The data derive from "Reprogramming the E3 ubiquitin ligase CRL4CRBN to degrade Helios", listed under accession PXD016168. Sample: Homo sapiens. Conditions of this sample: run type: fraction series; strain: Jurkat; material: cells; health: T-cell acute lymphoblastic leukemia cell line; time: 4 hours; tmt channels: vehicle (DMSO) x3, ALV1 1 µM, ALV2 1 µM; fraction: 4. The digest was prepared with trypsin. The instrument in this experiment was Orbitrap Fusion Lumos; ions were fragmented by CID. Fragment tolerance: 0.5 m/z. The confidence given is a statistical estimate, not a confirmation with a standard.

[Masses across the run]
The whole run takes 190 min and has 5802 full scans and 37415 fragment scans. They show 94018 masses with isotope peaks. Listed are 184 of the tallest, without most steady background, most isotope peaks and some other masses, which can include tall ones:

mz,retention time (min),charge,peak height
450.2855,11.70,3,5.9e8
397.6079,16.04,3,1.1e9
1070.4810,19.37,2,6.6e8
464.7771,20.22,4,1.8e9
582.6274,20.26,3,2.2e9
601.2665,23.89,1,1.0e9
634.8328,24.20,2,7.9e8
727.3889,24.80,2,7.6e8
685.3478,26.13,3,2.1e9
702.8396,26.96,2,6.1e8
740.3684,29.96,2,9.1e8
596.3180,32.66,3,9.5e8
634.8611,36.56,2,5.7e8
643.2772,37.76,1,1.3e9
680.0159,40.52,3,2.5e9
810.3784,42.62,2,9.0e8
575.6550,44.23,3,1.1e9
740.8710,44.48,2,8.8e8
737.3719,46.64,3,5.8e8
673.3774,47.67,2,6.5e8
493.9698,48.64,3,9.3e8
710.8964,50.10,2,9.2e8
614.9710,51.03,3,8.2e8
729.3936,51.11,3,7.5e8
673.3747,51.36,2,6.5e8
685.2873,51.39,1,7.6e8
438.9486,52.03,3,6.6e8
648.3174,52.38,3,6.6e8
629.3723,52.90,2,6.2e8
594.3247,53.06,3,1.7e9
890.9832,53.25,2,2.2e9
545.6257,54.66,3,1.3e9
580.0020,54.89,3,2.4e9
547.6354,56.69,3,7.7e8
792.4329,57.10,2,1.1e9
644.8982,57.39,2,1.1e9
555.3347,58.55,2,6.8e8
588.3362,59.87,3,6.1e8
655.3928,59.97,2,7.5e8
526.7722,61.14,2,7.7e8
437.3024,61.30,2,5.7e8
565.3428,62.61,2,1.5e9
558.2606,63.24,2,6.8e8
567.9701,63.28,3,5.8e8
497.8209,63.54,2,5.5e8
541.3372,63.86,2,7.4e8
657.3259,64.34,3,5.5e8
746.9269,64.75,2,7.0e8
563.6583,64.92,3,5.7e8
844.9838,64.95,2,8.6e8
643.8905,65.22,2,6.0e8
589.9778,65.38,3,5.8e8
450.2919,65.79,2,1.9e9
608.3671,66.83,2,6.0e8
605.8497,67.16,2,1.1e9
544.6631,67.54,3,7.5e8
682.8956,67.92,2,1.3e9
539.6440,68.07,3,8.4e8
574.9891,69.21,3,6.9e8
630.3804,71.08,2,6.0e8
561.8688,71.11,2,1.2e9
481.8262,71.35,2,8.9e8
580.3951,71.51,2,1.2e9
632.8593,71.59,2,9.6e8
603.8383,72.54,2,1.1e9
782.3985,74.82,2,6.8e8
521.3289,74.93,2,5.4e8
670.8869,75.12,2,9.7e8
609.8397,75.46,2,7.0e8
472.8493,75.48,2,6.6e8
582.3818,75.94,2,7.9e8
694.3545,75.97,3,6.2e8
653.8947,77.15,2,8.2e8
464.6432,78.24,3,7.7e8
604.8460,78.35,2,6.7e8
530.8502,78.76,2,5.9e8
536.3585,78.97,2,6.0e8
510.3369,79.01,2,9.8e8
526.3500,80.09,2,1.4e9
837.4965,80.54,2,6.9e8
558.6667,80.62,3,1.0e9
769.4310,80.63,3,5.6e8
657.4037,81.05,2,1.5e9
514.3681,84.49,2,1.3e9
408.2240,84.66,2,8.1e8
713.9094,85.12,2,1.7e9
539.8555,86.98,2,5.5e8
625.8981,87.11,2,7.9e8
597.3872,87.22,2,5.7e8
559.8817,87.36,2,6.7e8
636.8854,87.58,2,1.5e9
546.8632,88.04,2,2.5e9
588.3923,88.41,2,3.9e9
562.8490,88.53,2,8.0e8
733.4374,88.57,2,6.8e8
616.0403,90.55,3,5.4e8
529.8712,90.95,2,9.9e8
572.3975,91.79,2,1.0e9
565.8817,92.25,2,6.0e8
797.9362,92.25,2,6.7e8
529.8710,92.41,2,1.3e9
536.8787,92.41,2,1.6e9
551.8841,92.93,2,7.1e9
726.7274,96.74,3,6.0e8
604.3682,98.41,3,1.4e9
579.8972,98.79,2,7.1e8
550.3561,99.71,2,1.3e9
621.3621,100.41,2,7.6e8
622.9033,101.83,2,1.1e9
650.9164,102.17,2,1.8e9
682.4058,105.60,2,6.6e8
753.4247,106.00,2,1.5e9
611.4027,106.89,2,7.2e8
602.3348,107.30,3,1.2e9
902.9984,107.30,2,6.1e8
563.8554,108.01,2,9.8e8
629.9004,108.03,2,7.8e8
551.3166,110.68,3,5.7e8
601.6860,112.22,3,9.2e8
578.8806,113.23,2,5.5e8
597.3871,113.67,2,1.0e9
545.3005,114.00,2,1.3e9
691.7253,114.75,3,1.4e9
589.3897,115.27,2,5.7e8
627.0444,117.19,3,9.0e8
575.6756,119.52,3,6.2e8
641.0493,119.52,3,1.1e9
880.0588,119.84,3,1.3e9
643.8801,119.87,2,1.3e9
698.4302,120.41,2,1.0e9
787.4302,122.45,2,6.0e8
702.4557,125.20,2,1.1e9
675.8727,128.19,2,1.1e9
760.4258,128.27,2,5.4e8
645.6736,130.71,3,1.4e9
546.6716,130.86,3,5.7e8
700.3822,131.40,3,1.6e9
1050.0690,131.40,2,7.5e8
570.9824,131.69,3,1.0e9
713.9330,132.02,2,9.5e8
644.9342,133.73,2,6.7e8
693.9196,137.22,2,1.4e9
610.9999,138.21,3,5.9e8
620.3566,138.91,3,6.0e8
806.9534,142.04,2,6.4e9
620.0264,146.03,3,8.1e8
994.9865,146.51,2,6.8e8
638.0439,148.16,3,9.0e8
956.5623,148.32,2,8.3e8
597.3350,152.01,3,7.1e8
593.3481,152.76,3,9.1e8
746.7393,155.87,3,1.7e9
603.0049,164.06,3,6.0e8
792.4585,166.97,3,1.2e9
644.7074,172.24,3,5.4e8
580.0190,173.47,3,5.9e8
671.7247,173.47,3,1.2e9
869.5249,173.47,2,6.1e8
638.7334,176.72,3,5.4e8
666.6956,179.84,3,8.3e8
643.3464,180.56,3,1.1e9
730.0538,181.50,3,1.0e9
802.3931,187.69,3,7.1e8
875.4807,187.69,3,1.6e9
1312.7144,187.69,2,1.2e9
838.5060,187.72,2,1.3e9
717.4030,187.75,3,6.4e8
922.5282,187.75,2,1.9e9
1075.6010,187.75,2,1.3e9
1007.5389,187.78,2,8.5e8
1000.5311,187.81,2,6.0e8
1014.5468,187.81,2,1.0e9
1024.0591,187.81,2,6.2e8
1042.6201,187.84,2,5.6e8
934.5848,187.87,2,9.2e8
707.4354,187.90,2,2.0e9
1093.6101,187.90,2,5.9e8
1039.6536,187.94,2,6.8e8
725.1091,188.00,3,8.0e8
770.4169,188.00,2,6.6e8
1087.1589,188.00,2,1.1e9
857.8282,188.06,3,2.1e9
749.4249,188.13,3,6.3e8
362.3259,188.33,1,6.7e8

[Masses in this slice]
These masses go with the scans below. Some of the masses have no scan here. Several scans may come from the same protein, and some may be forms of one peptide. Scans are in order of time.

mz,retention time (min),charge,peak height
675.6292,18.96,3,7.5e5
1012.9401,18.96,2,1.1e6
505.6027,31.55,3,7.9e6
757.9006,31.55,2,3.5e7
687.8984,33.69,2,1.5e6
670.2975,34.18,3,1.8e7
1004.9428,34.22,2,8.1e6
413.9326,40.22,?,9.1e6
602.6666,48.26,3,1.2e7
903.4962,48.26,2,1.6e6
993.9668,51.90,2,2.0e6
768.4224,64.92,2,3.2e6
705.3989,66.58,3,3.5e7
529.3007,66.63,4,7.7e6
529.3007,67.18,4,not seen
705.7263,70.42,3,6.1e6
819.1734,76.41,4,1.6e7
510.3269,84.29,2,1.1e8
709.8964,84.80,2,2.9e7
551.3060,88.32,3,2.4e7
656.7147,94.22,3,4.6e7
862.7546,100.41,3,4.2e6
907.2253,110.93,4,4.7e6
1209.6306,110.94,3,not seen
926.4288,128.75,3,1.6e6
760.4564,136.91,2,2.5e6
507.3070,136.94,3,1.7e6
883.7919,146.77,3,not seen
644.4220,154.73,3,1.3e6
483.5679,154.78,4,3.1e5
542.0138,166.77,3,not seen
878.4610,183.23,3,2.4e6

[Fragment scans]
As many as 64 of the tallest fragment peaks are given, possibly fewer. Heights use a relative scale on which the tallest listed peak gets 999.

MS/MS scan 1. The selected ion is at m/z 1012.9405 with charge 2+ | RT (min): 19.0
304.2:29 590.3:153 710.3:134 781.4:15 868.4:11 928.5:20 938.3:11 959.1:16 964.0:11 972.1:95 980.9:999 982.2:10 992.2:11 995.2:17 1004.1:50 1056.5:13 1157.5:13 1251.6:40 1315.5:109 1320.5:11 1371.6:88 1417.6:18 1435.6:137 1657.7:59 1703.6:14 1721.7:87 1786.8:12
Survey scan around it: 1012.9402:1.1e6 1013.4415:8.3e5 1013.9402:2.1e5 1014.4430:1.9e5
Suggested sequence: [TMT6plex]-TYTDAM[Oxidation]QTYN[Deamidated]GNDER (0.99)
Source protein: Tetraspanin-7 (TSPAN7, P41732)
Fragment annotation: 304.2 y2; 590.3 y5; 710.3 b4; 781.4 b5; 868.4 y7; 928.5 b6; 1004.1 precursor-H2O++; 1056.5 b7; 1157.5 b8; 1315.5 y11; 1320.5 b9; 1417.6 b10-H2O; 1435.6 b10; 1721.7 b13

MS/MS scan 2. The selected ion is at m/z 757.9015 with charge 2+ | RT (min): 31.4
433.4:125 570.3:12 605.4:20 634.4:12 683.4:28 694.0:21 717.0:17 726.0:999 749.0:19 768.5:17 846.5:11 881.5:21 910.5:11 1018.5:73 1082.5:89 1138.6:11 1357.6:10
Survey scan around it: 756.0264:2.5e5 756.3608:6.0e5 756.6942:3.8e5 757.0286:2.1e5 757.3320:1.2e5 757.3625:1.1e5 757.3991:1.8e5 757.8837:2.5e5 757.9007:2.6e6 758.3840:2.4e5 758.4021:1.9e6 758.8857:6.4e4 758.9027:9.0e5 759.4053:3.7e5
Suggested sequence: [TMT6plex]-M[Oxidation]QELYGDGK[TMT6plex] (0.99)
Source protein: 17S U2 SnRNP complex component HTATSF1 (HTATSF1, O43719)
Fragment annotation: 433.4 y2; 634.4 b3; 768.5 y5; 881.5 y6; 910.5 b5; 1082.5 b7

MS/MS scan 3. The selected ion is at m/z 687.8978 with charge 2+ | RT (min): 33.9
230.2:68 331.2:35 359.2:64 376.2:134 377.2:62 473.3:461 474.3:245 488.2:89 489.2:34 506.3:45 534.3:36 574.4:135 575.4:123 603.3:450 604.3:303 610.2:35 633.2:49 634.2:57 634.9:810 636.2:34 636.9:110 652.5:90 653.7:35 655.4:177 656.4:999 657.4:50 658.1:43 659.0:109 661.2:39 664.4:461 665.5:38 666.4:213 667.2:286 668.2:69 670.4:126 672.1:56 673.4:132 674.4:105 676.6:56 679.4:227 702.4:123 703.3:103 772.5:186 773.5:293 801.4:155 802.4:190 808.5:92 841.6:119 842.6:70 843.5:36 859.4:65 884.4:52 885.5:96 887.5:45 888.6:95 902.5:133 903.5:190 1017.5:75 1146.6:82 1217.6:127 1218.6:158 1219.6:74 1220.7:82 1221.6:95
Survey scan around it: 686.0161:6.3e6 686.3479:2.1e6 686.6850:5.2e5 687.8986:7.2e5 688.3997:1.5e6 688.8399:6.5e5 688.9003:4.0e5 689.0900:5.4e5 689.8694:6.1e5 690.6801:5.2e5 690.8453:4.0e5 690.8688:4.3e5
Suggested sequence: [TMT6plex]-EEDVVTPK[TMT6plex] (0.99)
Source protein: Mediator of DNA damage checkpoint protein 1 (MDC1, Q14676)
Fragment annotation: 331.2 a1; 376.2 y1; 473.3 y2; 488.2 b2; 489.2 b2 iso1; 574.4 y3; 603.3 b3; 655.4 y4-H2O; 656.4 y4-NH3; 657.4 y4-NH3 iso1; 673.4 y4; 702.4 b4; 772.5 y5; 801.4 b5; 884.4 b6-H2O; 887.5 y6; 902.5 b6

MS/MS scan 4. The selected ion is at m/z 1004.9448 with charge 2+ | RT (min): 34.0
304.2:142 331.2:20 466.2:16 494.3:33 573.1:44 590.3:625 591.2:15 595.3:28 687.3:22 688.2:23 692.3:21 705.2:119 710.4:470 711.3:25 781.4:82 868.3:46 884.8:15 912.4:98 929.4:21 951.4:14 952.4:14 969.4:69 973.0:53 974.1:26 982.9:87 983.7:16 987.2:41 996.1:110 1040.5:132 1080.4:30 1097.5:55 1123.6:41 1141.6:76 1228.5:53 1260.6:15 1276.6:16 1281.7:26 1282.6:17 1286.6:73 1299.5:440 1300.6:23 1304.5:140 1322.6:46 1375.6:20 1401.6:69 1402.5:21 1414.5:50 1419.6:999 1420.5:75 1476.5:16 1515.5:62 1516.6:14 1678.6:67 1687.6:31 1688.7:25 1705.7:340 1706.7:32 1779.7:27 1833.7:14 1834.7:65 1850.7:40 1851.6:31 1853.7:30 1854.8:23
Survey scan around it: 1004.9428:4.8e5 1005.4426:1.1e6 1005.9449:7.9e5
Relative to scan 1, the neutral mass is about 15.99 Da lighter. Recurring here: that scan's b4, b5, y2, y5 and y7. Moved by the same mass: scan 1's b6 to 912.4, b7 to 1040.5, b8 to 1141.6, b9 to 1304.5, b10 to 1419.6.
Suggested sequence: [TMT6plex]-TYTDAMQTYN[Deamidated]GNDER (0.99)
Source protein: Tetraspanin-7 (TSPAN7, P41732)
Fragment annotation: 304.2 y2; 331.2 b1; 494.3 b2; 573.1 y5-NH3; 590.3 y5; 591.2 y5 iso1; 595.3 b3; 687.3 y6-H2O; 688.2 y6-NH3; 692.3 b4-H2O; 705.2 y6; 710.4 b4; 711.3 b4 iso1; 781.4 b5; 868.3 y7; 912.4 b6; 951.4 y8-H2O; 969.4 y8; 996.1 precursor-H2O++; 1040.5 b7; 1080.4 y9-NH3; 1097.5 y9; 1123.6 b8-H2O; 1141.6 b8; 1228.5 y10; 1286.6 b9-H2O; 1299.5 y11; 1300.6 y11 iso1; 1304.5 b9; 1401.6 b10-H2O; 1402.5 b10-H2O iso1; 1414.5 y12; 1419.6 b10; 1420.5 b10 iso1; 1515.5 y13; 1516.6 y13 iso1; 1678.6 y14; 1687.6 b13-H2O; 1705.7 b13; 1706.7 b13 iso1; 1834.7 b14

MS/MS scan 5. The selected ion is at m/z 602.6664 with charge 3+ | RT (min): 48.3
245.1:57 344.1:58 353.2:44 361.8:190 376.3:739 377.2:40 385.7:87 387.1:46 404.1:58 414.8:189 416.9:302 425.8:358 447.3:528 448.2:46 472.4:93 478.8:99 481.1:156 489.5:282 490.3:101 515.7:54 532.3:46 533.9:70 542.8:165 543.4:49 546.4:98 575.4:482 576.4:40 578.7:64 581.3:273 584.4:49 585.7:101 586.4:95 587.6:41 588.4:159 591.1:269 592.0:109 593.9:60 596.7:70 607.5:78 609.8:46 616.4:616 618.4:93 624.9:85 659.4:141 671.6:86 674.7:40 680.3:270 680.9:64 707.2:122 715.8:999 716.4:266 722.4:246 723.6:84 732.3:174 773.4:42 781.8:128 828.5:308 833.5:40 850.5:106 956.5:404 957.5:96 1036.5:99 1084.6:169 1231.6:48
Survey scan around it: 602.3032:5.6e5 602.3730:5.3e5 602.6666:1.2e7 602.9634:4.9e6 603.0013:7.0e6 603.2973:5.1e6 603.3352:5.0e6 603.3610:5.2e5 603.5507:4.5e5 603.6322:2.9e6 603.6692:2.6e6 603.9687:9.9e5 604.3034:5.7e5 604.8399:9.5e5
Suggested sequence: [TMT6plex]-LEQDLQQM[Oxidation]QAK[TMT6plex] (0.99)
Source protein: Nucleoprotein TPR (TPR, P12270)
Fragment annotation: 361.8 y4++; 376.3 y1; 377.2 y1 iso1; 414.8 b5++; 425.8 y5++; 447.3 y2; 448.2 y2 iso1; 472.4 b2; 478.8 b6++; 533.9 b7-H2O++; 542.8 b7++; 546.4 y7++; 575.4 y3; 576.4 y3 iso1; 596.7 precursor-H2O+++; 607.5 b8-H2O++; 616.4 b8++; 680.3 b9++; 715.8 b10++; 722.4 y4; 723.6 y4 iso1; 732.3 y10++; 828.5 b5; 833.5 y5-NH3; 850.5 y5; 956.5 b6; 957.5 b6 iso1; 1084.6 b7; 1231.6 b8

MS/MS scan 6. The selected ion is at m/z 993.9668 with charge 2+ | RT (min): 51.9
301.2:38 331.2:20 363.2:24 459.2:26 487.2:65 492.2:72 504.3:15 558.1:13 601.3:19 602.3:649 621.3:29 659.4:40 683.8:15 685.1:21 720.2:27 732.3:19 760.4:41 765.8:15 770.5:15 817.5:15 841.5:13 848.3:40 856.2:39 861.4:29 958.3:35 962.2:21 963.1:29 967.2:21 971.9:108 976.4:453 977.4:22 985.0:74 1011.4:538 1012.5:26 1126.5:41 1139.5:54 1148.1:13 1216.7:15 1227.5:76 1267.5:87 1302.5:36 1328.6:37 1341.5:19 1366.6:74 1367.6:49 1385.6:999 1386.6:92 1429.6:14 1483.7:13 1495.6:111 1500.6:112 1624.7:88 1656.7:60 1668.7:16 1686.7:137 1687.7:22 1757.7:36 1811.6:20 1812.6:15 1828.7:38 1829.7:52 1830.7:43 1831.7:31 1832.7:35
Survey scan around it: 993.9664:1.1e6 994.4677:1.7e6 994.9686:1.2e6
Suggested sequence: [TMT6plex]-AWDGTTDYQVEETSR (0.99)
Source protein: 17S U2 SnRNP complex component HTATSF1 (HTATSF1, O43719)
Fragment annotation: 301.2 b1; 363.2 y3; 459.2 a2; 487.2 b2; 492.2 y4; 602.3 b3; 621.3 y5; 659.4 b4; 720.2 y6; 760.4 b5; 848.3 y7; 861.4 b6; 958.3 b7-H2O; 976.4 b7; 977.4 b7 iso1; 985.0 precursor-H2O++; 1011.4 y8; 1012.5 y8 iso1; 1126.5 y9; 1139.5 b8; 1227.5 y10; 1267.5 b9; 1328.6 y11; 1366.6 b10; 1385.6 y12; 1386.6 y12 iso1; 1495.6 b11; 1500.6 y13; 1624.7 b12; 1668.7 y14-H2O; 1686.7 y14; 1687.7 y14 iso1

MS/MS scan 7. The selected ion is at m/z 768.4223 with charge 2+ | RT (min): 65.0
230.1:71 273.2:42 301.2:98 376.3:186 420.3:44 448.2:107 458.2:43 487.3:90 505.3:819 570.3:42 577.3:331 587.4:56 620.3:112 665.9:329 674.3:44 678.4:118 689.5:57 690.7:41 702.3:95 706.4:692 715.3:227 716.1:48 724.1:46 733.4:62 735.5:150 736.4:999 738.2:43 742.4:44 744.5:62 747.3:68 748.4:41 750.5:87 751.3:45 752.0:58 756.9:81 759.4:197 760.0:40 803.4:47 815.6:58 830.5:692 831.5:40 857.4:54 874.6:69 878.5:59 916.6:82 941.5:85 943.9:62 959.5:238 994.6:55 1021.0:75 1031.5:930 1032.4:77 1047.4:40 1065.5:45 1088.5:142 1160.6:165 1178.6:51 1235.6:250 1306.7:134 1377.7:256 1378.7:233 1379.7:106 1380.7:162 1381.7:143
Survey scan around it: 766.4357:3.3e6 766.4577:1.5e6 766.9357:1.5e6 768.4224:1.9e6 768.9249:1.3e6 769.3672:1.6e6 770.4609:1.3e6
Suggested sequence: [TMT6plex]-AFEEPIDEK[TMT6plex] (0.99)
Source protein: 17S U2 SnRNP complex component HTATSF1 (HTATSF1, O43719)
Fragment annotation: 273.2 a1; 301.2 b1; 376.3 y1; 420.3 a2; 448.2 b2; 487.3 y2-H2O; 505.3 y2; 577.3 b3; 620.3 y3; 678.4 a4; 706.4 b4; 715.3 y4-H2O; 716.1 y4-H2O iso1; 733.4 y4; 759.4 precursor-H2O++; 803.4 b5; 830.5 y5; 831.5 y5 iso1; 916.6 b6; 941.5 y6-H2O; 959.5 y6; 1031.5 b7; 1032.4 b7 iso1; 1088.5 y7; 1160.6 b8; 1235.6 y8

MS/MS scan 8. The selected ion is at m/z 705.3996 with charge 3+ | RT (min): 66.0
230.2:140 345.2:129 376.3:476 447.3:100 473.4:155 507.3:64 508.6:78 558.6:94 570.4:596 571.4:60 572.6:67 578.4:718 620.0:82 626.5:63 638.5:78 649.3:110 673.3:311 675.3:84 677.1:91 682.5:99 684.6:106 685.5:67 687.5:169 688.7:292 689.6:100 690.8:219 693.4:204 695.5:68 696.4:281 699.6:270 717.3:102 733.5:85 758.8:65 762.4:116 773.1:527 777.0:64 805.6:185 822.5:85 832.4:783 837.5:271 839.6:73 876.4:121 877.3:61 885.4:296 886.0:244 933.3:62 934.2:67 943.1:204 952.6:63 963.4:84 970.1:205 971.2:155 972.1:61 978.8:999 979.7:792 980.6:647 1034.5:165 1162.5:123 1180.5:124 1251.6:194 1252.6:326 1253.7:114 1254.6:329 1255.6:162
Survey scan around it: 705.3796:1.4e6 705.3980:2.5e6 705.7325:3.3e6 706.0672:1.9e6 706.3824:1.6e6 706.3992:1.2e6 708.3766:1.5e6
Suggested sequence: [TMT6plex]-DC[Carbamidomethyl]GSLNGTQILRPPK[TMT6plex] (0.99)
Source protein: Mediator of DNA damage checkpoint protein 1 (MDC1, Q14676)
Fragment annotation: 345.2 b1; 376.3 y1; 473.4 y2; 508.6 b8-H2O++; 570.4 y3; 571.4 y3 iso1; 620.0 y9++; 638.5 b10++; 649.3 b4; 677.1 y10++; 699.6 precursor-H2O+++; 733.5 y11++; 762.4 b5; 773.1 b12++; 777.0 y12++; 805.6 y13++; 822.5 y5-NH3; 839.6 y5; 876.4 b6; 877.3 b6 iso1; 885.4 y14++; 933.3 b7; 952.6 y6; 1034.5 b8; 1162.5 b9

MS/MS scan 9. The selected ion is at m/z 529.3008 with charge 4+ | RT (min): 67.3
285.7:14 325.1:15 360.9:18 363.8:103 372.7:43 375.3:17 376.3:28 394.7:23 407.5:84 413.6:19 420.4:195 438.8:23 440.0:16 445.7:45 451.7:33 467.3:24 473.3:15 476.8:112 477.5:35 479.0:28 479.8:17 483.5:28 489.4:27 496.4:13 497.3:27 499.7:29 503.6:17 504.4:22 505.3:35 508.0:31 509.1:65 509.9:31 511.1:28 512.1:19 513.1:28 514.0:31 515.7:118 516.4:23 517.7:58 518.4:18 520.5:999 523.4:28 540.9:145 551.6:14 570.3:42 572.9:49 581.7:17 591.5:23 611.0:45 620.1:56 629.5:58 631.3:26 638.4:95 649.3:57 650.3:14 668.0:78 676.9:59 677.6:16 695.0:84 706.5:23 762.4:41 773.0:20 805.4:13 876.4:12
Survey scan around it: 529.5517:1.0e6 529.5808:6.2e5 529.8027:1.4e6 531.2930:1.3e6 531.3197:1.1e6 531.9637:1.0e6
Same neutral mass as scan 8, in a different charge state. Shared peaks include scan 8's b4, b5, b10++, b12++, y1, y3, y9++ and y10++.
Suggested sequence: [TMT6plex]-DC[Carbamidomethyl]GSLNGTQILRPPK[TMT6plex] (0.99)
Source protein: Mediator of DNA damage checkpoint protein 1 (MDC1, Q14676)
Fragment annotation: 363.8 y4++; 376.3 y1; 420.4 y5++; 476.8 y6++; 505.3 b2; 540.9 y7++; 570.3 y3; 591.5 y8++; 620.1 y9++; 631.3 b4-H2O; 638.4 b10++; 649.3 b4; 650.3 b4 iso1; 676.9 y10++; 695.0 b11++; 762.4 b5; 773.0 b12++

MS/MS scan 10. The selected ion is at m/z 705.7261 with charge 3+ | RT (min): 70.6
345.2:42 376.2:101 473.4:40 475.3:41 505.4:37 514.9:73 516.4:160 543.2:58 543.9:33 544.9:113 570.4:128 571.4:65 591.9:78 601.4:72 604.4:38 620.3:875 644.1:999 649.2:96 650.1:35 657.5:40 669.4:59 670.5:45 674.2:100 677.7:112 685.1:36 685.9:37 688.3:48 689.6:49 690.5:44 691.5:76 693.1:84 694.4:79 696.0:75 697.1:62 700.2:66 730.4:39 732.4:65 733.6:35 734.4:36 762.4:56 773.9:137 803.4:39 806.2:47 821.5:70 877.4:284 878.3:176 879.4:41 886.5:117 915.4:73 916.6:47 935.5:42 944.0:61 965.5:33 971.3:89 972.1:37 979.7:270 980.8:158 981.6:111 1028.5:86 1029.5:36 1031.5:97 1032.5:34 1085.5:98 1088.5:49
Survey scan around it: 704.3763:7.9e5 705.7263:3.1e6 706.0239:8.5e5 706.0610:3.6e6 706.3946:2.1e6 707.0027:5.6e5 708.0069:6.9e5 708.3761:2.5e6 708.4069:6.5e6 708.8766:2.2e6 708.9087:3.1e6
Compared with scan 8, the neutral mass is about 0.98 Da heavier. Recurring here: that scan's b1, b4, b5, y1, y2, y3 and y9++.
Suggested sequence: [TMT6plex]-DC[Carbamidomethyl]GSLN[Deamidated]GTQILRPPK[TMT6plex] (0.98)
Source protein: Mediator of DNA damage checkpoint protein 1 (MDC1, Q14676)
Fragment annotation: 345.2 b1; 376.2 y1; 473.4 y2; 570.4 y3; 571.4 y3 iso1; 620.3 y9++; 649.2 b4; 650.1 b4 iso1; 677.7 y10++; 762.4 b5; 773.9 b12++; 806.2 y13++; 877.4 b6; 878.3 b6 iso1

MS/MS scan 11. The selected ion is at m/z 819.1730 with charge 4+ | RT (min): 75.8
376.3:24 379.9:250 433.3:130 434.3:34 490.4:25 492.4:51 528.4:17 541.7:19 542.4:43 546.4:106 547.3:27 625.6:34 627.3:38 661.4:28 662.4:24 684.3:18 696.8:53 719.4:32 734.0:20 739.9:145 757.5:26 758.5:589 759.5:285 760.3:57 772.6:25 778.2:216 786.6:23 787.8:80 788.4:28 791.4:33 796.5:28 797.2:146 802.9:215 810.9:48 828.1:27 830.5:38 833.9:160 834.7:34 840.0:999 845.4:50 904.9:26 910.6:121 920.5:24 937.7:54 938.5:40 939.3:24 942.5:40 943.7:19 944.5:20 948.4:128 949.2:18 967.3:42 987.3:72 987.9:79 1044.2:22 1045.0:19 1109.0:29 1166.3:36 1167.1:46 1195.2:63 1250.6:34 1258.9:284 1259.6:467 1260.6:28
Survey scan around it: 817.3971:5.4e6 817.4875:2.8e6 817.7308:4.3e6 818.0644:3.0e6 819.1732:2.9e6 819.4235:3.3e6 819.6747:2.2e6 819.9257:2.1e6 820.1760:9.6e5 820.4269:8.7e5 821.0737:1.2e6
Suggested sequence: [TMT6plex]-SIAAC[Carbamidomethyl]HNVGLLAHDGQVNEDGQPDLGK[TMT6plex] (0.99)
Source protein: Cytochrome c oxidase assembly factor 7 (COA7, Q96BR5)
Fragment annotation: 376.3 y1; 379.9 y5++; 433.3 y2; 434.3 y2 iso1; 546.4 y3; 547.3 y3 iso1; 661.4 y4; 758.5 y5; 759.5 y5 iso1; 787.8 b13++; 802.9 y21+++; 1044.2 b18++; 1258.9 b22++

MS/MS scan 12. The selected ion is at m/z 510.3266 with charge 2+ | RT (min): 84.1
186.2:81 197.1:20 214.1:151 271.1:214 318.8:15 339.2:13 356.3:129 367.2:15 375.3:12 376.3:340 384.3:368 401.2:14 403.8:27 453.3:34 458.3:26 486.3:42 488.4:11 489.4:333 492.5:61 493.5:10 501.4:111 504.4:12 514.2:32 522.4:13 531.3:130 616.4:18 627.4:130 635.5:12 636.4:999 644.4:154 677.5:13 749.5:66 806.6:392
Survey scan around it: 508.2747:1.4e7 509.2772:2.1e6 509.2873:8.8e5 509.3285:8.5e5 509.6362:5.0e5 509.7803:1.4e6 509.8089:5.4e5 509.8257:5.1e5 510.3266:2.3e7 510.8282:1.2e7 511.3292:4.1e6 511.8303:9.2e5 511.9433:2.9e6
Suggested sequence: NVGIFLK[TMT6plex] (0.99)
Source protein: FACT complex subunit SPT16 (SUPT16H, Q9Y5B9)
Fragment annotation: 186.2 a2; 197.1 b2-NH3; 214.1 b2; 271.1 b3; 356.3 a4; 376.3 y1; 384.3 b4; 403.8 y5++; 453.3 y6++; 489.4 y2; 501.4 precursor-H2O++; 514.2 b5-NH3; 531.3 b5; 627.4 b6-NH3; 636.4 y3; 644.4 b6; 749.5 y4; 806.6 y5

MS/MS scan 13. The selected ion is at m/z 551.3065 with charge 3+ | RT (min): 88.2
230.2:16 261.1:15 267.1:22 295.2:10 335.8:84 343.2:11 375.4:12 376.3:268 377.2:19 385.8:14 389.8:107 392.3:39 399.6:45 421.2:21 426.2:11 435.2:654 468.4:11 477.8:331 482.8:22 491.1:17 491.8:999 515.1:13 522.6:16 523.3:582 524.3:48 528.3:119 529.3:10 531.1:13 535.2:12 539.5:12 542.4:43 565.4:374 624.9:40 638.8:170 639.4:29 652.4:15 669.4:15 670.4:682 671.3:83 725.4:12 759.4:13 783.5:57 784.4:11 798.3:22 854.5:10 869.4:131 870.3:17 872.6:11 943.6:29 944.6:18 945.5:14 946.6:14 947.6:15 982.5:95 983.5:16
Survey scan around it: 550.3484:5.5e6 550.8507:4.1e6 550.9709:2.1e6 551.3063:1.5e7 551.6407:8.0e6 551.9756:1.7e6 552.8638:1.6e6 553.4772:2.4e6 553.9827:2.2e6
Suggested sequence: [TMT6plex]-HVDGC[Carbamidomethyl]AIFFK[TMT6plex] (0.99)
Source protein: CCR4-NOT transcription complex subunit 6 (CNOT6, Q9ULM6) (or a close relative)
Fragment annotation: 335.8 y3++; 376.3 y1; 377.2 y1 iso1; 392.3 y4++; 399.6 b5++; 435.2 b6++; 482.8 b7-H2O++; 491.8 b7++; 523.3 y2; 524.3 y2 iso1; 565.4 b8++; 638.8 b9++; 670.4 y3; 671.3 y3 iso1; 783.5 y4; 784.4 y4 iso1; 798.3 b5; 869.4 b6; 870.3 b6 iso1; 982.5 b7; 983.5 b7 iso1

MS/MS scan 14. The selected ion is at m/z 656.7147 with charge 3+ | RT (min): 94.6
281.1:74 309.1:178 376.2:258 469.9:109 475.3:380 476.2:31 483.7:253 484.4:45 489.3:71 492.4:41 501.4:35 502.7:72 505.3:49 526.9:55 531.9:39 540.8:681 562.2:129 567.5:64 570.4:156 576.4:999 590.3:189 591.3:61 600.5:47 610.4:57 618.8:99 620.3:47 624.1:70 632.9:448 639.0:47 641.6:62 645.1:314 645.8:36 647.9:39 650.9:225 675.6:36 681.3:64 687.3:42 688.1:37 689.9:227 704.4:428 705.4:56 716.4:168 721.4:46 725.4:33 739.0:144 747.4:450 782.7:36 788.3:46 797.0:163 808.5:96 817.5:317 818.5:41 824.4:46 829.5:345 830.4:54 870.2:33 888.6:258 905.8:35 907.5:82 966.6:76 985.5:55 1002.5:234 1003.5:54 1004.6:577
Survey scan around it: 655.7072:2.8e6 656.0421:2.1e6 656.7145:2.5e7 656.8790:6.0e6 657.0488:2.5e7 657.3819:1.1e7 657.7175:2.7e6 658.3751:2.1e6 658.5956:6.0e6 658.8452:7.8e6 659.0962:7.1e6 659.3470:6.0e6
Suggested sequence: [TMT6plex]-TGLSQLHNALNDVK[TMT6plex] (0.99)
Source protein: Exocyst complex component 3 (EXOC3, O60645)
Fragment annotation: 376.2 y1; 475.3 y2; 476.2 y2 iso1; 483.7 b7++; 501.4 b3; 540.8 b8++; 570.4 b4-H2O or y8++; 576.4 b9++; 590.3 y3; 591.3 y3 iso1; 632.9 b10++; 650.9 precursor-H2O+++; 687.3 y4-NH3; 689.9 b11++; 704.4 y4; 705.4 y4 iso1; 716.4 b5; 747.4 b12++; 797.0 b13++; 817.5 y5; 818.5 y5 iso1; 829.5 b6; 830.4 b6 iso1; 888.6 y6; 966.6 b7; 985.5 y7-NH3; 1002.5 y7; 1003.5 y7 iso1

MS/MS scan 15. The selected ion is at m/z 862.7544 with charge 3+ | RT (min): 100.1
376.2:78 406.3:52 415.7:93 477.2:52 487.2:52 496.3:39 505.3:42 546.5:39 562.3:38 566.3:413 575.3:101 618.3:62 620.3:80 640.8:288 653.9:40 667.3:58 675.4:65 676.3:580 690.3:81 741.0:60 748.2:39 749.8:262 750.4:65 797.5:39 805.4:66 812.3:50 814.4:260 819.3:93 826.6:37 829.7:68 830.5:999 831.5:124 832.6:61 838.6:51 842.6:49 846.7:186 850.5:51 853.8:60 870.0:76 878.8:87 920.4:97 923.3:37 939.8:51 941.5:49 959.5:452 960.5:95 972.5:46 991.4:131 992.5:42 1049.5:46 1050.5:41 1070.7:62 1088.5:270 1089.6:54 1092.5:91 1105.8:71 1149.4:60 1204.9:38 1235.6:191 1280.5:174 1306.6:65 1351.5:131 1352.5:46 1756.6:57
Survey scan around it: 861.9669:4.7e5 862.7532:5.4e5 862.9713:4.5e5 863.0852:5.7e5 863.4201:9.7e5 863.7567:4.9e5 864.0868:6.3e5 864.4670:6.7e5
Relative to scan 7, this peptide measures about 1050.41 Da heavier. The peaks in common include scan 7's y1, y2, y3, y5, y6, y7 and y8. Moved by the same mass: scan 7's b1 to 1351.5 (b11 here), b4 to 1756.6 (b14 here).
Suggested sequence: [TMT6plex]-M[Oxidation]NAQETATGMAFEEPIDEK[TMT6plex] (0.99)
Source protein: 17S U2 SnRNP complex component HTATSF1 (HTATSF1, O43719)
Fragment annotation: 376.2 y1; 415.7 y5++; 487.2 y2-H2O; 505.3 y2; 562.3 b3; 566.3 b9-H2O++; 575.3 b9++; 618.3 y8++; 620.3 y3; 640.8 b10++; 653.9 y9++; 667.3 b11-H2O++; 676.3 b11++; 690.3 b4; 741.0 b12-H2O++; 749.8 b12++; 805.4 b13-H2O++; 812.3 y5-H2O; 814.4 b13++; 819.3 b5; 830.5 y5; 831.5 y5 iso1; 878.8 b14++; 920.4 b6; 941.5 y6-H2O; 959.5 y6; 960.5 y6 iso1; 991.4 b7; 992.5 b7 iso1; 1088.5 y7; 1089.6 y7 iso1; 1092.5 b8; 1149.4 b9; 1235.6 y8; 1280.5 b10; 1306.6 y9; 1351.5 b11; 1352.5 b11 iso1; 1756.6 b14

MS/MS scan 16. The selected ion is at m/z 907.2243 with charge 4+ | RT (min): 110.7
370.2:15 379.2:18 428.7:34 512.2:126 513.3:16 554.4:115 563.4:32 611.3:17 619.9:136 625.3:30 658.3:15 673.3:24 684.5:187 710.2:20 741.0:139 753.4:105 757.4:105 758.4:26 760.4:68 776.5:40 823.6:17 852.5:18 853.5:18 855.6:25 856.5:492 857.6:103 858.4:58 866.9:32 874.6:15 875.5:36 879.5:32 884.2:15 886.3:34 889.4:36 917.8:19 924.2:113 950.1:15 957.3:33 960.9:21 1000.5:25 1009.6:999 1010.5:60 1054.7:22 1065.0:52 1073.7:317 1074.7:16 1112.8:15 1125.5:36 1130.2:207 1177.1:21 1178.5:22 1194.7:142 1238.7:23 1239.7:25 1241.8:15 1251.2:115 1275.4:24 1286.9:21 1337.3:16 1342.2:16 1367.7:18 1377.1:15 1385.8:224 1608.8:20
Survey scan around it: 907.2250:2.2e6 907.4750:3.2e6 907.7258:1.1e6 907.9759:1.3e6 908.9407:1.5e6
Suggested sequence: [TMT6plex]-TPETVVPTALELQPSTSTDRPVTSEPTSQATR (0.99)
Source protein: Mediator of DNA damage checkpoint protein 1 (MDC1, Q14676)
Fragment annotation: 428.7 b6++; 619.9 b10++; 658.3 b4; 673.3 y19+++; 684.5 b11++; 741.0 b12++; 757.4 b5; 758.4 b5 iso1; 760.4 y7; 856.5 b6; 857.6 b6 iso1; 866.9 y16++; 889.4 y8; 924.2 y26+++; 957.3 y27+++; 960.9 y18++; 1000.5 y19-H2O++; 1009.6 y19++; 1054.7 b8; 1073.7 y20++; 1125.5 b9; 1130.2 y21++; 1177.1 b20++; 1194.7 y22++; 1238.7 b10; 1251.2 y23++; 1275.4 b22++; 1286.9 y24++; 1367.7 b11; 1385.8 y26++; 1608.8 b13

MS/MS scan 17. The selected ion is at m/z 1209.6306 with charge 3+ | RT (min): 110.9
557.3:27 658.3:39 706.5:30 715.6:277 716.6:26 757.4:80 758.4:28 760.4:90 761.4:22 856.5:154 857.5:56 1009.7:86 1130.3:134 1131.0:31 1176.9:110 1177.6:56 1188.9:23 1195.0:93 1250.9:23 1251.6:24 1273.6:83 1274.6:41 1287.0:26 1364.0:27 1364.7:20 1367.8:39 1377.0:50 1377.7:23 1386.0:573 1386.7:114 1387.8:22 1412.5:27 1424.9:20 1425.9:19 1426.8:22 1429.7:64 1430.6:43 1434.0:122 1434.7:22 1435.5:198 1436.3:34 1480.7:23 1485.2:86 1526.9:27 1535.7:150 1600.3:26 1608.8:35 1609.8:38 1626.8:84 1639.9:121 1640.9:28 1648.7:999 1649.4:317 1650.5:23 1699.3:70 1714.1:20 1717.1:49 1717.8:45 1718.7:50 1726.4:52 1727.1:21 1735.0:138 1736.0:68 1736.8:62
Compared with scan 16, this peptide measures about 1.00 Da heavier. Shared peaks include that scan's b11, b20++, y7, y19++, y21++, y22++, y23++ and y26++.
Suggested sequence: [TMT6plex]-TPETVVPTALELQ[Deamidated]PSTSTDRPVTSEPTSQATR (0.60) / [TMT6plex]-TPETVVPTALELQPSTSTDRPVTSEPTSQ[Deamidated]ATR (0.15) / [TMT6plex]-TPETVVPTALELQPSTSTDRPVTSEPTSQATR at M+1 (0.15)
Source protein: Mediator of DNA damage checkpoint protein 1 (MDC1, Q14676)
Fragment annotation, assuming the first: 557.3 b3; 658.3 b4; 715.6 y13++; 757.4 b5; 758.4 b5 iso1; 760.4 y7; 761.4 y7 iso1; 856.5 b6; 857.5 b6 iso1; 1009.7 y19++; 1130.3 y21++; 1177.6 b20++; 1195.0 y22++; 1251.6 y23++; 1273.6 y12; 1274.6 y12 iso1; 1367.8 b11; 1386.0 y26++; 1426.8 y27-H2O++; 1429.7 y13; 1430.6 y13 iso1; 1434.0 b25++; 1435.5 y27++; 1480.7 b12; 1485.2 y28++; 1535.7 y29++; 1600.3 y30++; 1609.8 b13; 1639.9 y31-H2O++; 1648.7 y31++

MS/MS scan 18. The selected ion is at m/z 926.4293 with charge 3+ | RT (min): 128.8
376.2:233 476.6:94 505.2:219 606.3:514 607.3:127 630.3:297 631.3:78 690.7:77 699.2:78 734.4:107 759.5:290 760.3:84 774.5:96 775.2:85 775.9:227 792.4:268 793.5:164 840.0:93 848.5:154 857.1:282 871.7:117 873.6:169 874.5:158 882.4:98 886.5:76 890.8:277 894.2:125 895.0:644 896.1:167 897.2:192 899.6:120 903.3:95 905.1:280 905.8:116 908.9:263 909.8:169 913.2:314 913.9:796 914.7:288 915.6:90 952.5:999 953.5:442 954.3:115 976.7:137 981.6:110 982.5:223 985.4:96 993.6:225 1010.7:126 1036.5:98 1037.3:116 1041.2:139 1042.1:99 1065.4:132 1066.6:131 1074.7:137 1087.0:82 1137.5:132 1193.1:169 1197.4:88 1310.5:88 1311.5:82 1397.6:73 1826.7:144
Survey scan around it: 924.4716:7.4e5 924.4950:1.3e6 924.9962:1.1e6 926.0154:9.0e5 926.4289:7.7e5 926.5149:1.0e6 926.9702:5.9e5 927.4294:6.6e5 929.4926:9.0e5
Suggested sequence: [TMT6plex]-DWVEYNC[Carbamidomethyl]NSSNNIC[Carbamidomethyl]WTEK[TMT6plex] (0.99)
Source protein: Transmembrane protein 168 (TMEM168, Q9H0V1)
Fragment annotation: 376.2 y1; 476.6 y5++; 505.2 y2; 606.3 y3; 607.3 y3 iso1; 630.3 b3; 631.3 b3 iso1; 699.2 b9++; 734.4 y10++; 759.5 b4; 760.3 b4 iso1; 774.5 y4-H2O; 792.4 y4; 793.5 y4 iso1; 857.1 b12++; 871.7 y12++; 913.9 b13++; 952.5 y5; 953.5 y5 iso1; 993.6 b14++; 1036.5 b6; 1065.4 y6 or y15-H2O++; 1074.7 y15++; 1310.5 b8; 1311.5 b8 iso1; 1397.6 b9

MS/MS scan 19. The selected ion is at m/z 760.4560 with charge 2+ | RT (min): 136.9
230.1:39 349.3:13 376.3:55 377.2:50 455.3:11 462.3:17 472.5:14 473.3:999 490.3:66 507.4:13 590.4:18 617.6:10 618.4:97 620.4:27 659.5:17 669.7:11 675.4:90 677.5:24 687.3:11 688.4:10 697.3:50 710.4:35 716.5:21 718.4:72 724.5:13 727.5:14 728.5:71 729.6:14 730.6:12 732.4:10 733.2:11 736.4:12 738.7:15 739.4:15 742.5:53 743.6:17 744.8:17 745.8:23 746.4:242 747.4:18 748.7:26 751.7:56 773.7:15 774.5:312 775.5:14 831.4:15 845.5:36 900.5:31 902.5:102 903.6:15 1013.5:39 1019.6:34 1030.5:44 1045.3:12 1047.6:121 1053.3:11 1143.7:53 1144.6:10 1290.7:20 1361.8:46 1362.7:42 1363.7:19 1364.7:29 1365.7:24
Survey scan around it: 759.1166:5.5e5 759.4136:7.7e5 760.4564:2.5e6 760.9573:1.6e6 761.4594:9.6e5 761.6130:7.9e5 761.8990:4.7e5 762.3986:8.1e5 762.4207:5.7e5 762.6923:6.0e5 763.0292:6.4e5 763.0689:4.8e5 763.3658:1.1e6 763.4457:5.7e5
Suggested sequence: [TMT6plex]-FLQGAPGFPK[TMT6plex] (0.99)
Source protein: Cytochrome c oxidase assembly factor 7 (COA7, Q96BR5)
Fragment annotation: 376.3 y1; 377.2 b1; 473.3 y2; 490.3 b2; 618.4 b3; 620.4 y3; 675.4 b4; 677.5 y4; 718.4 a5; 728.5 b5-H2O; 729.6 b5-H2O iso1; 746.4 b5; 747.4 b5 iso1; 751.7 precursor-H2O++; 774.5 y5; 775.5 y5 iso1; 845.5 y6; 900.5 b7; 902.5 y7; 903.6 y7 iso1; 1013.5 y8-NH3; 1019.6 a8; 1047.6 b8; 1143.7 y9

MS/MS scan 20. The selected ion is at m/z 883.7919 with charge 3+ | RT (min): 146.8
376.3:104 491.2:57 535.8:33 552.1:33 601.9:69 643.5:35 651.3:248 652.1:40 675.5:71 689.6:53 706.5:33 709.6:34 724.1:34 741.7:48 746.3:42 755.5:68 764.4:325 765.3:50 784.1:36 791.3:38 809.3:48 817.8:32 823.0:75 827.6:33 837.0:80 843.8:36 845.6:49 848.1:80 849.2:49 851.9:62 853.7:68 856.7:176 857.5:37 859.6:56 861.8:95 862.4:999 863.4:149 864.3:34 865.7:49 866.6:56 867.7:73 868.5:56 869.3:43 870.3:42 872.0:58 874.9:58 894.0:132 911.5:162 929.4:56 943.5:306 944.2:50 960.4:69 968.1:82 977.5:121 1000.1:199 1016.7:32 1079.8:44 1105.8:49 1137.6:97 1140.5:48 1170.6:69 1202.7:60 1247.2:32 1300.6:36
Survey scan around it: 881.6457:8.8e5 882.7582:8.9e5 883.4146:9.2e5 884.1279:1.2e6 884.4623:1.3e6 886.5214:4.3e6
Suggested sequence: [TMT6plex]-TRPTALFSVM[Oxidation]C[Carbamidomethyl]YNVLC[Carbamidomethyl]DK[TMT6plex] (0.99)
Source protein: CCR4-NOT transcription complex subunit 6 (CNOT6, Q9ULM6)
Fragment annotation: 376.3 y1; 491.2 y2; 601.9 b9++; 651.3 y3; 675.5 b10++; 755.5 b11++; 764.4 y4; 765.3 y4 iso1; 837.0 b12++; 894.0 b13++; 943.5 b14++; 977.5 y6; 1000.1 b15++; 1016.7 b7; 1137.6 b17++; 1140.5 y7; 1202.7 b9; 1300.6 y8

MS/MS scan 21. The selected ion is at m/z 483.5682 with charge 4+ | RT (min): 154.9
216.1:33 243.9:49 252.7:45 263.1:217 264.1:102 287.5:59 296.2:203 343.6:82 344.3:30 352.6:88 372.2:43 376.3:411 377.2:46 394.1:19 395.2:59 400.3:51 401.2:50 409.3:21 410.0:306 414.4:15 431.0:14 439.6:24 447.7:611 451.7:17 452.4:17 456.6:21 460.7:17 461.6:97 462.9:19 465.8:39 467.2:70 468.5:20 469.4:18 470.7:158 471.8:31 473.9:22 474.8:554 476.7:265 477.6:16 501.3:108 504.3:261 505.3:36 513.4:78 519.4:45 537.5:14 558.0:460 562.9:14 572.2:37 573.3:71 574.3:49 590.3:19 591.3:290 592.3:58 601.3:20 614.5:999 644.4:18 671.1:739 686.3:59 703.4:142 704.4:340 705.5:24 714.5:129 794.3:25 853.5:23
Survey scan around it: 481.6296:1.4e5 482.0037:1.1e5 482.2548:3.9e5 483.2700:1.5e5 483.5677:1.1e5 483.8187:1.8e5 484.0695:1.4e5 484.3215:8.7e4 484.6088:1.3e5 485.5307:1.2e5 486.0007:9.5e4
Suggested sequence: [TMT6plex]-K[TMT6plex]SDIVLLLSQK[TMT6plex] (0.99)
Source protein: Tyrosine-protein kinase Fer (FER, P16591)
Fragment annotation: 296.2 y3++; 352.6 y4++; 376.3 y1; 377.2 y1 iso1; 409.3 y5++; 465.8 y6++; 501.3 b5++; 504.3 y2; 505.3 y2 iso1; 558.0 b6++; 573.3 y3-H2O; 591.3 y3; 592.3 y3 iso1; 614.5 b7++; 671.1 b8++; 686.3 y4-H2O; 704.4 y4; 705.5 y4 iso1; 714.5 b9++

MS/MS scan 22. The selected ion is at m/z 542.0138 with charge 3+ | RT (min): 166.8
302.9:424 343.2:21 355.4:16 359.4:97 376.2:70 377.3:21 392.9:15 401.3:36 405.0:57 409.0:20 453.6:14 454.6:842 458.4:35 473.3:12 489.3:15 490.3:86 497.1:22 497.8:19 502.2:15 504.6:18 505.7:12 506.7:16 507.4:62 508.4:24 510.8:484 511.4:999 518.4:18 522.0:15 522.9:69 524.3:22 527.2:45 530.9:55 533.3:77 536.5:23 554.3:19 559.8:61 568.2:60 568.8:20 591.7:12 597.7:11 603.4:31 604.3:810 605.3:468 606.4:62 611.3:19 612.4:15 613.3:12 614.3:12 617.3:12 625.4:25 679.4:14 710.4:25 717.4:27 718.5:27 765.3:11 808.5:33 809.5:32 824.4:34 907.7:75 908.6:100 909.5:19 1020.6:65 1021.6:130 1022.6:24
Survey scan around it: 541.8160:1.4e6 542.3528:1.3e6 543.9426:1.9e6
Suggested sequence: [TMT6plex]-IPATPVVIPMK[TMT6plex] (0.99)
Source protein: Mediator of DNA damage checkpoint protein 1 (MDC1, Q14676)
Fragment annotation: 302.9 y3++; 343.2 b1; 359.4 y4++ or y1-NH3; 376.2 y1; 377.3 y1 iso1; 405.0 b6++; 454.6 b7++; 458.4 y6++; 490.3 y2-NH3; 507.4 y2; 508.4 y2 iso1; 510.8 b8++; 511.4 b3; 604.3 y3; 717.4 y4; 808.5 b6; 907.7 b7; 1020.6 b8

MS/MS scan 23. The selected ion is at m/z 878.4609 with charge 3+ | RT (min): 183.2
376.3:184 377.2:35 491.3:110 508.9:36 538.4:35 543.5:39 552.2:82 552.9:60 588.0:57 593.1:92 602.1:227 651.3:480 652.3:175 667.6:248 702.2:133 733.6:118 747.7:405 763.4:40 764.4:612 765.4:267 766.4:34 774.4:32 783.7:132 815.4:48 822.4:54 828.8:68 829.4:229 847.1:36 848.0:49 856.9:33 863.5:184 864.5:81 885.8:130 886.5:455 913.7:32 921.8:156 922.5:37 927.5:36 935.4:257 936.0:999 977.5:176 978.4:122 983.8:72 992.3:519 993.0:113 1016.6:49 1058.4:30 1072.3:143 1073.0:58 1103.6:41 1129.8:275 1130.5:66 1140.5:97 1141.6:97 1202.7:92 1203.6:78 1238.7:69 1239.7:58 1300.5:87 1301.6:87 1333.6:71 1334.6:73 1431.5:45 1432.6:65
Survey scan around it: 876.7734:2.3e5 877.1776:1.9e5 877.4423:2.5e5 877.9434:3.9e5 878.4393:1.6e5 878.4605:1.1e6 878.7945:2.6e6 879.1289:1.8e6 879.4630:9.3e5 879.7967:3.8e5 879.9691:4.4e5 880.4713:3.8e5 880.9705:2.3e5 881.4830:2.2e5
Against scan 20, the neutral mass is about 15.99 Da lighter. The peaks in common include scan 20's b9++, y1, y2, y3, y4, y6, y7 and y8. Shifted by that mass, divided by the ion's charge: that scan's b10++ to 667.6, b11++ to 747.7, b12++ to 829.4, b13++ to 885.8, b14++ to 935.4.
Suggested sequence: [TMT6plex]-TRPTALFSVMC[Carbamidomethyl]YNVLC[Carbamidomethyl]DK[TMT6plex] (0.99)
Source protein: CCR4-NOT transcription complex subunit 6 (CNOT6, Q9ULM6)
Fragment annotation: 376.3 y1; 377.2 y1 iso1; 491.3 y2; 508.9 b7++; 552.2 b8++; 593.1 b9-H2O++; 602.1 b9++; 651.3 y3; 652.3 y3 iso1; 667.6 b10++; 747.7 b11++; 764.4 y4; 765.4 y4 iso1; 829.4 b12++; 863.5 y5; 864.5 y5 iso1; 885.8 b13++; 935.4 b14++; 977.5 y6; 978.4 y6 iso1; 992.3 b15++; 1016.6 b7; 1072.3 b16++; 1103.6 b8; 1129.8 b17++; 1140.5 y7; 1202.7 b9; 1203.6 b9 iso1; 1300.5 y8; 1301.6 y8 iso1; 1333.6 b10; 1334.6 b10 iso1; 1431.5 y9

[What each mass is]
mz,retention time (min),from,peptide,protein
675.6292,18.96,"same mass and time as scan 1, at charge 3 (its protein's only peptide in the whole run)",[TMT6plex]-TYTDAM[Oxidation]QTYN[Deamidated]GNDER,TSPAN7 (rests on one peptide)
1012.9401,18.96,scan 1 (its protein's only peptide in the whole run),[TMT6plex]-TYTDAM[Oxidation]QTYN[Deamidated]GNDER,TSPAN7 (rests on one peptide)
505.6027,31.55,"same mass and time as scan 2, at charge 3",[TMT6plex]-M[Oxidation]QELYGDGK[TMT6plex],HTATSF1
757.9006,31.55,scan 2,[TMT6plex]-M[Oxidation]QELYGDGK[TMT6plex],HTATSF1
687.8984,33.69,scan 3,[TMT6plex]-EEDVVTPK[TMT6plex],MDC1
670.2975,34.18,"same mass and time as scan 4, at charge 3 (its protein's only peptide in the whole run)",[TMT6plex]-TYTDAMQTYN[Deamidated]GNDER,TSPAN7 (rests on one peptide)
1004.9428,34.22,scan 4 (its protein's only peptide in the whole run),[TMT6plex]-TYTDAMQTYN[Deamidated]GNDER,TSPAN7 (rests on one peptide)
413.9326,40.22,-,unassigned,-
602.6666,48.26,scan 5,[TMT6plex]-LEQDLQQM[Oxidation]QAK[TMT6plex],TPR
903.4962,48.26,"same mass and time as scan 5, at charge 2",[TMT6plex]-LEQDLQQM[Oxidation]QAK[TMT6plex],TPR
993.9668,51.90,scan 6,[TMT6plex]-AWDGTTDYQVEETSR,HTATSF1
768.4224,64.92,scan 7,[TMT6plex]-AFEEPIDEK[TMT6plex],HTATSF1
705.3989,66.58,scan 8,[TMT6plex]-DC[Carbamidomethyl]GSLNGTQILRPPK[TMT6plex],MDC1
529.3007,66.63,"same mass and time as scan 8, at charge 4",[TMT6plex]-DC[Carbamidomethyl]GSLNGTQILRPPK[TMT6plex],MDC1
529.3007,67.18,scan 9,[TMT6plex]-DC[Carbamidomethyl]GSLNGTQILRPPK[TMT6plex],MDC1
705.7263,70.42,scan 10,[TMT6plex]-DC[Carbamidomethyl]GSLN[Deamidated]GTQILRPPK[TMT6plex],MDC1
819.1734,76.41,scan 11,[TMT6plex]-SIAAC[Carbamidomethyl]HNVGLLAHDGQVNEDGQPDLGK[TMT6plex],COA7
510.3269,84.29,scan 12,NVGIFLK[TMT6plex],SUPT16H
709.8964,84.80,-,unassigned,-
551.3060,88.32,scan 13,[TMT6plex]-HVDGC[Carbamidomethyl]AIFFK[TMT6plex],CNOT6 (or a close relative)
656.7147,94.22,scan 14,[TMT6plex]-TGLSQLHNALNDVK[TMT6plex],EXOC3
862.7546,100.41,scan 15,[TMT6plex]-M[Oxidation]NAQETATGMAFEEPIDEK[TMT6plex],HTATSF1
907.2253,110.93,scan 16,[TMT6plex]-TPETVVPTALELQPSTSTDRPVTSEPTSQATR,MDC1
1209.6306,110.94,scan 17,[TMT6plex]-TPETVVPTALELQ[Deamidated]PSTSTDRPVTSEPTSQATR (modification uncertain),MDC1
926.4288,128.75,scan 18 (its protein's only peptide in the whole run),[TMT6plex]-DWVEYNC[Carbamidomethyl]NSSNNIC[Carbamidomethyl]WTEK[TMT6plex],TMEM168 (rests on one peptide)
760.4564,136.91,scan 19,[TMT6plex]-FLQGAPGFPK[TMT6plex],COA7
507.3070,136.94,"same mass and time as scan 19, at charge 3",[TMT6plex]-FLQGAPGFPK[TMT6plex],COA7
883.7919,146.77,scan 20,[TMT6plex]-TRPTALFSVM[Oxidation]C[Carbamidomethyl]YNVLC[Carbamidomethyl]DK[TMT6plex],CNOT6
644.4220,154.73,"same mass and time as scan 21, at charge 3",[TMT6plex]-K[TMT6plex]SDIVLLLSQK[TMT6plex],FER
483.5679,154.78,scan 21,[TMT6plex]-K[TMT6plex]SDIVLLLSQK[TMT6plex],FER
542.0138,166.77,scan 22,[TMT6plex]-IPATPVVIPMK[TMT6plex],MDC1
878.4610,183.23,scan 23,[TMT6plex]-TRPTALFSVMC[Carbamidomethyl]YNVLC[Carbamidomethyl]DK[TMT6plex],CNOT6

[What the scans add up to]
- Scans 2, 6, 7 and 15: 4 peptides of 17S U2 SnRNP complex component HTATSF1 (HTATSF1, O43719). These scans cover residues 18-26, 346-360 and 411-429 of its 755 residues.
- Scans 3, 8, 9, 10, 16, 17 and 22: 4 peptides of Mediator of DNA damage checkpoint protein 1 (MDC1, Q14676). These scans cover residues 91-105, 338-348, 1198-1229 and 1853-1860 of its 2089 residues.
- Scans 11 and 19: 2 peptides of Cytochrome c oxidase assembly factor 7 (COA7, Q96BR5). These scans cover residues 107-133 and 157-166 of its 231 residues.
- Scans 13, 20 and 23: 2 peptides of CCR4-NOT transcription complex subunit 6 (CNOT6, Q9ULM6). These scans cover residues 183-200 and 279-288 of its 557 residues. 1 of the peptides could also come from a close relative.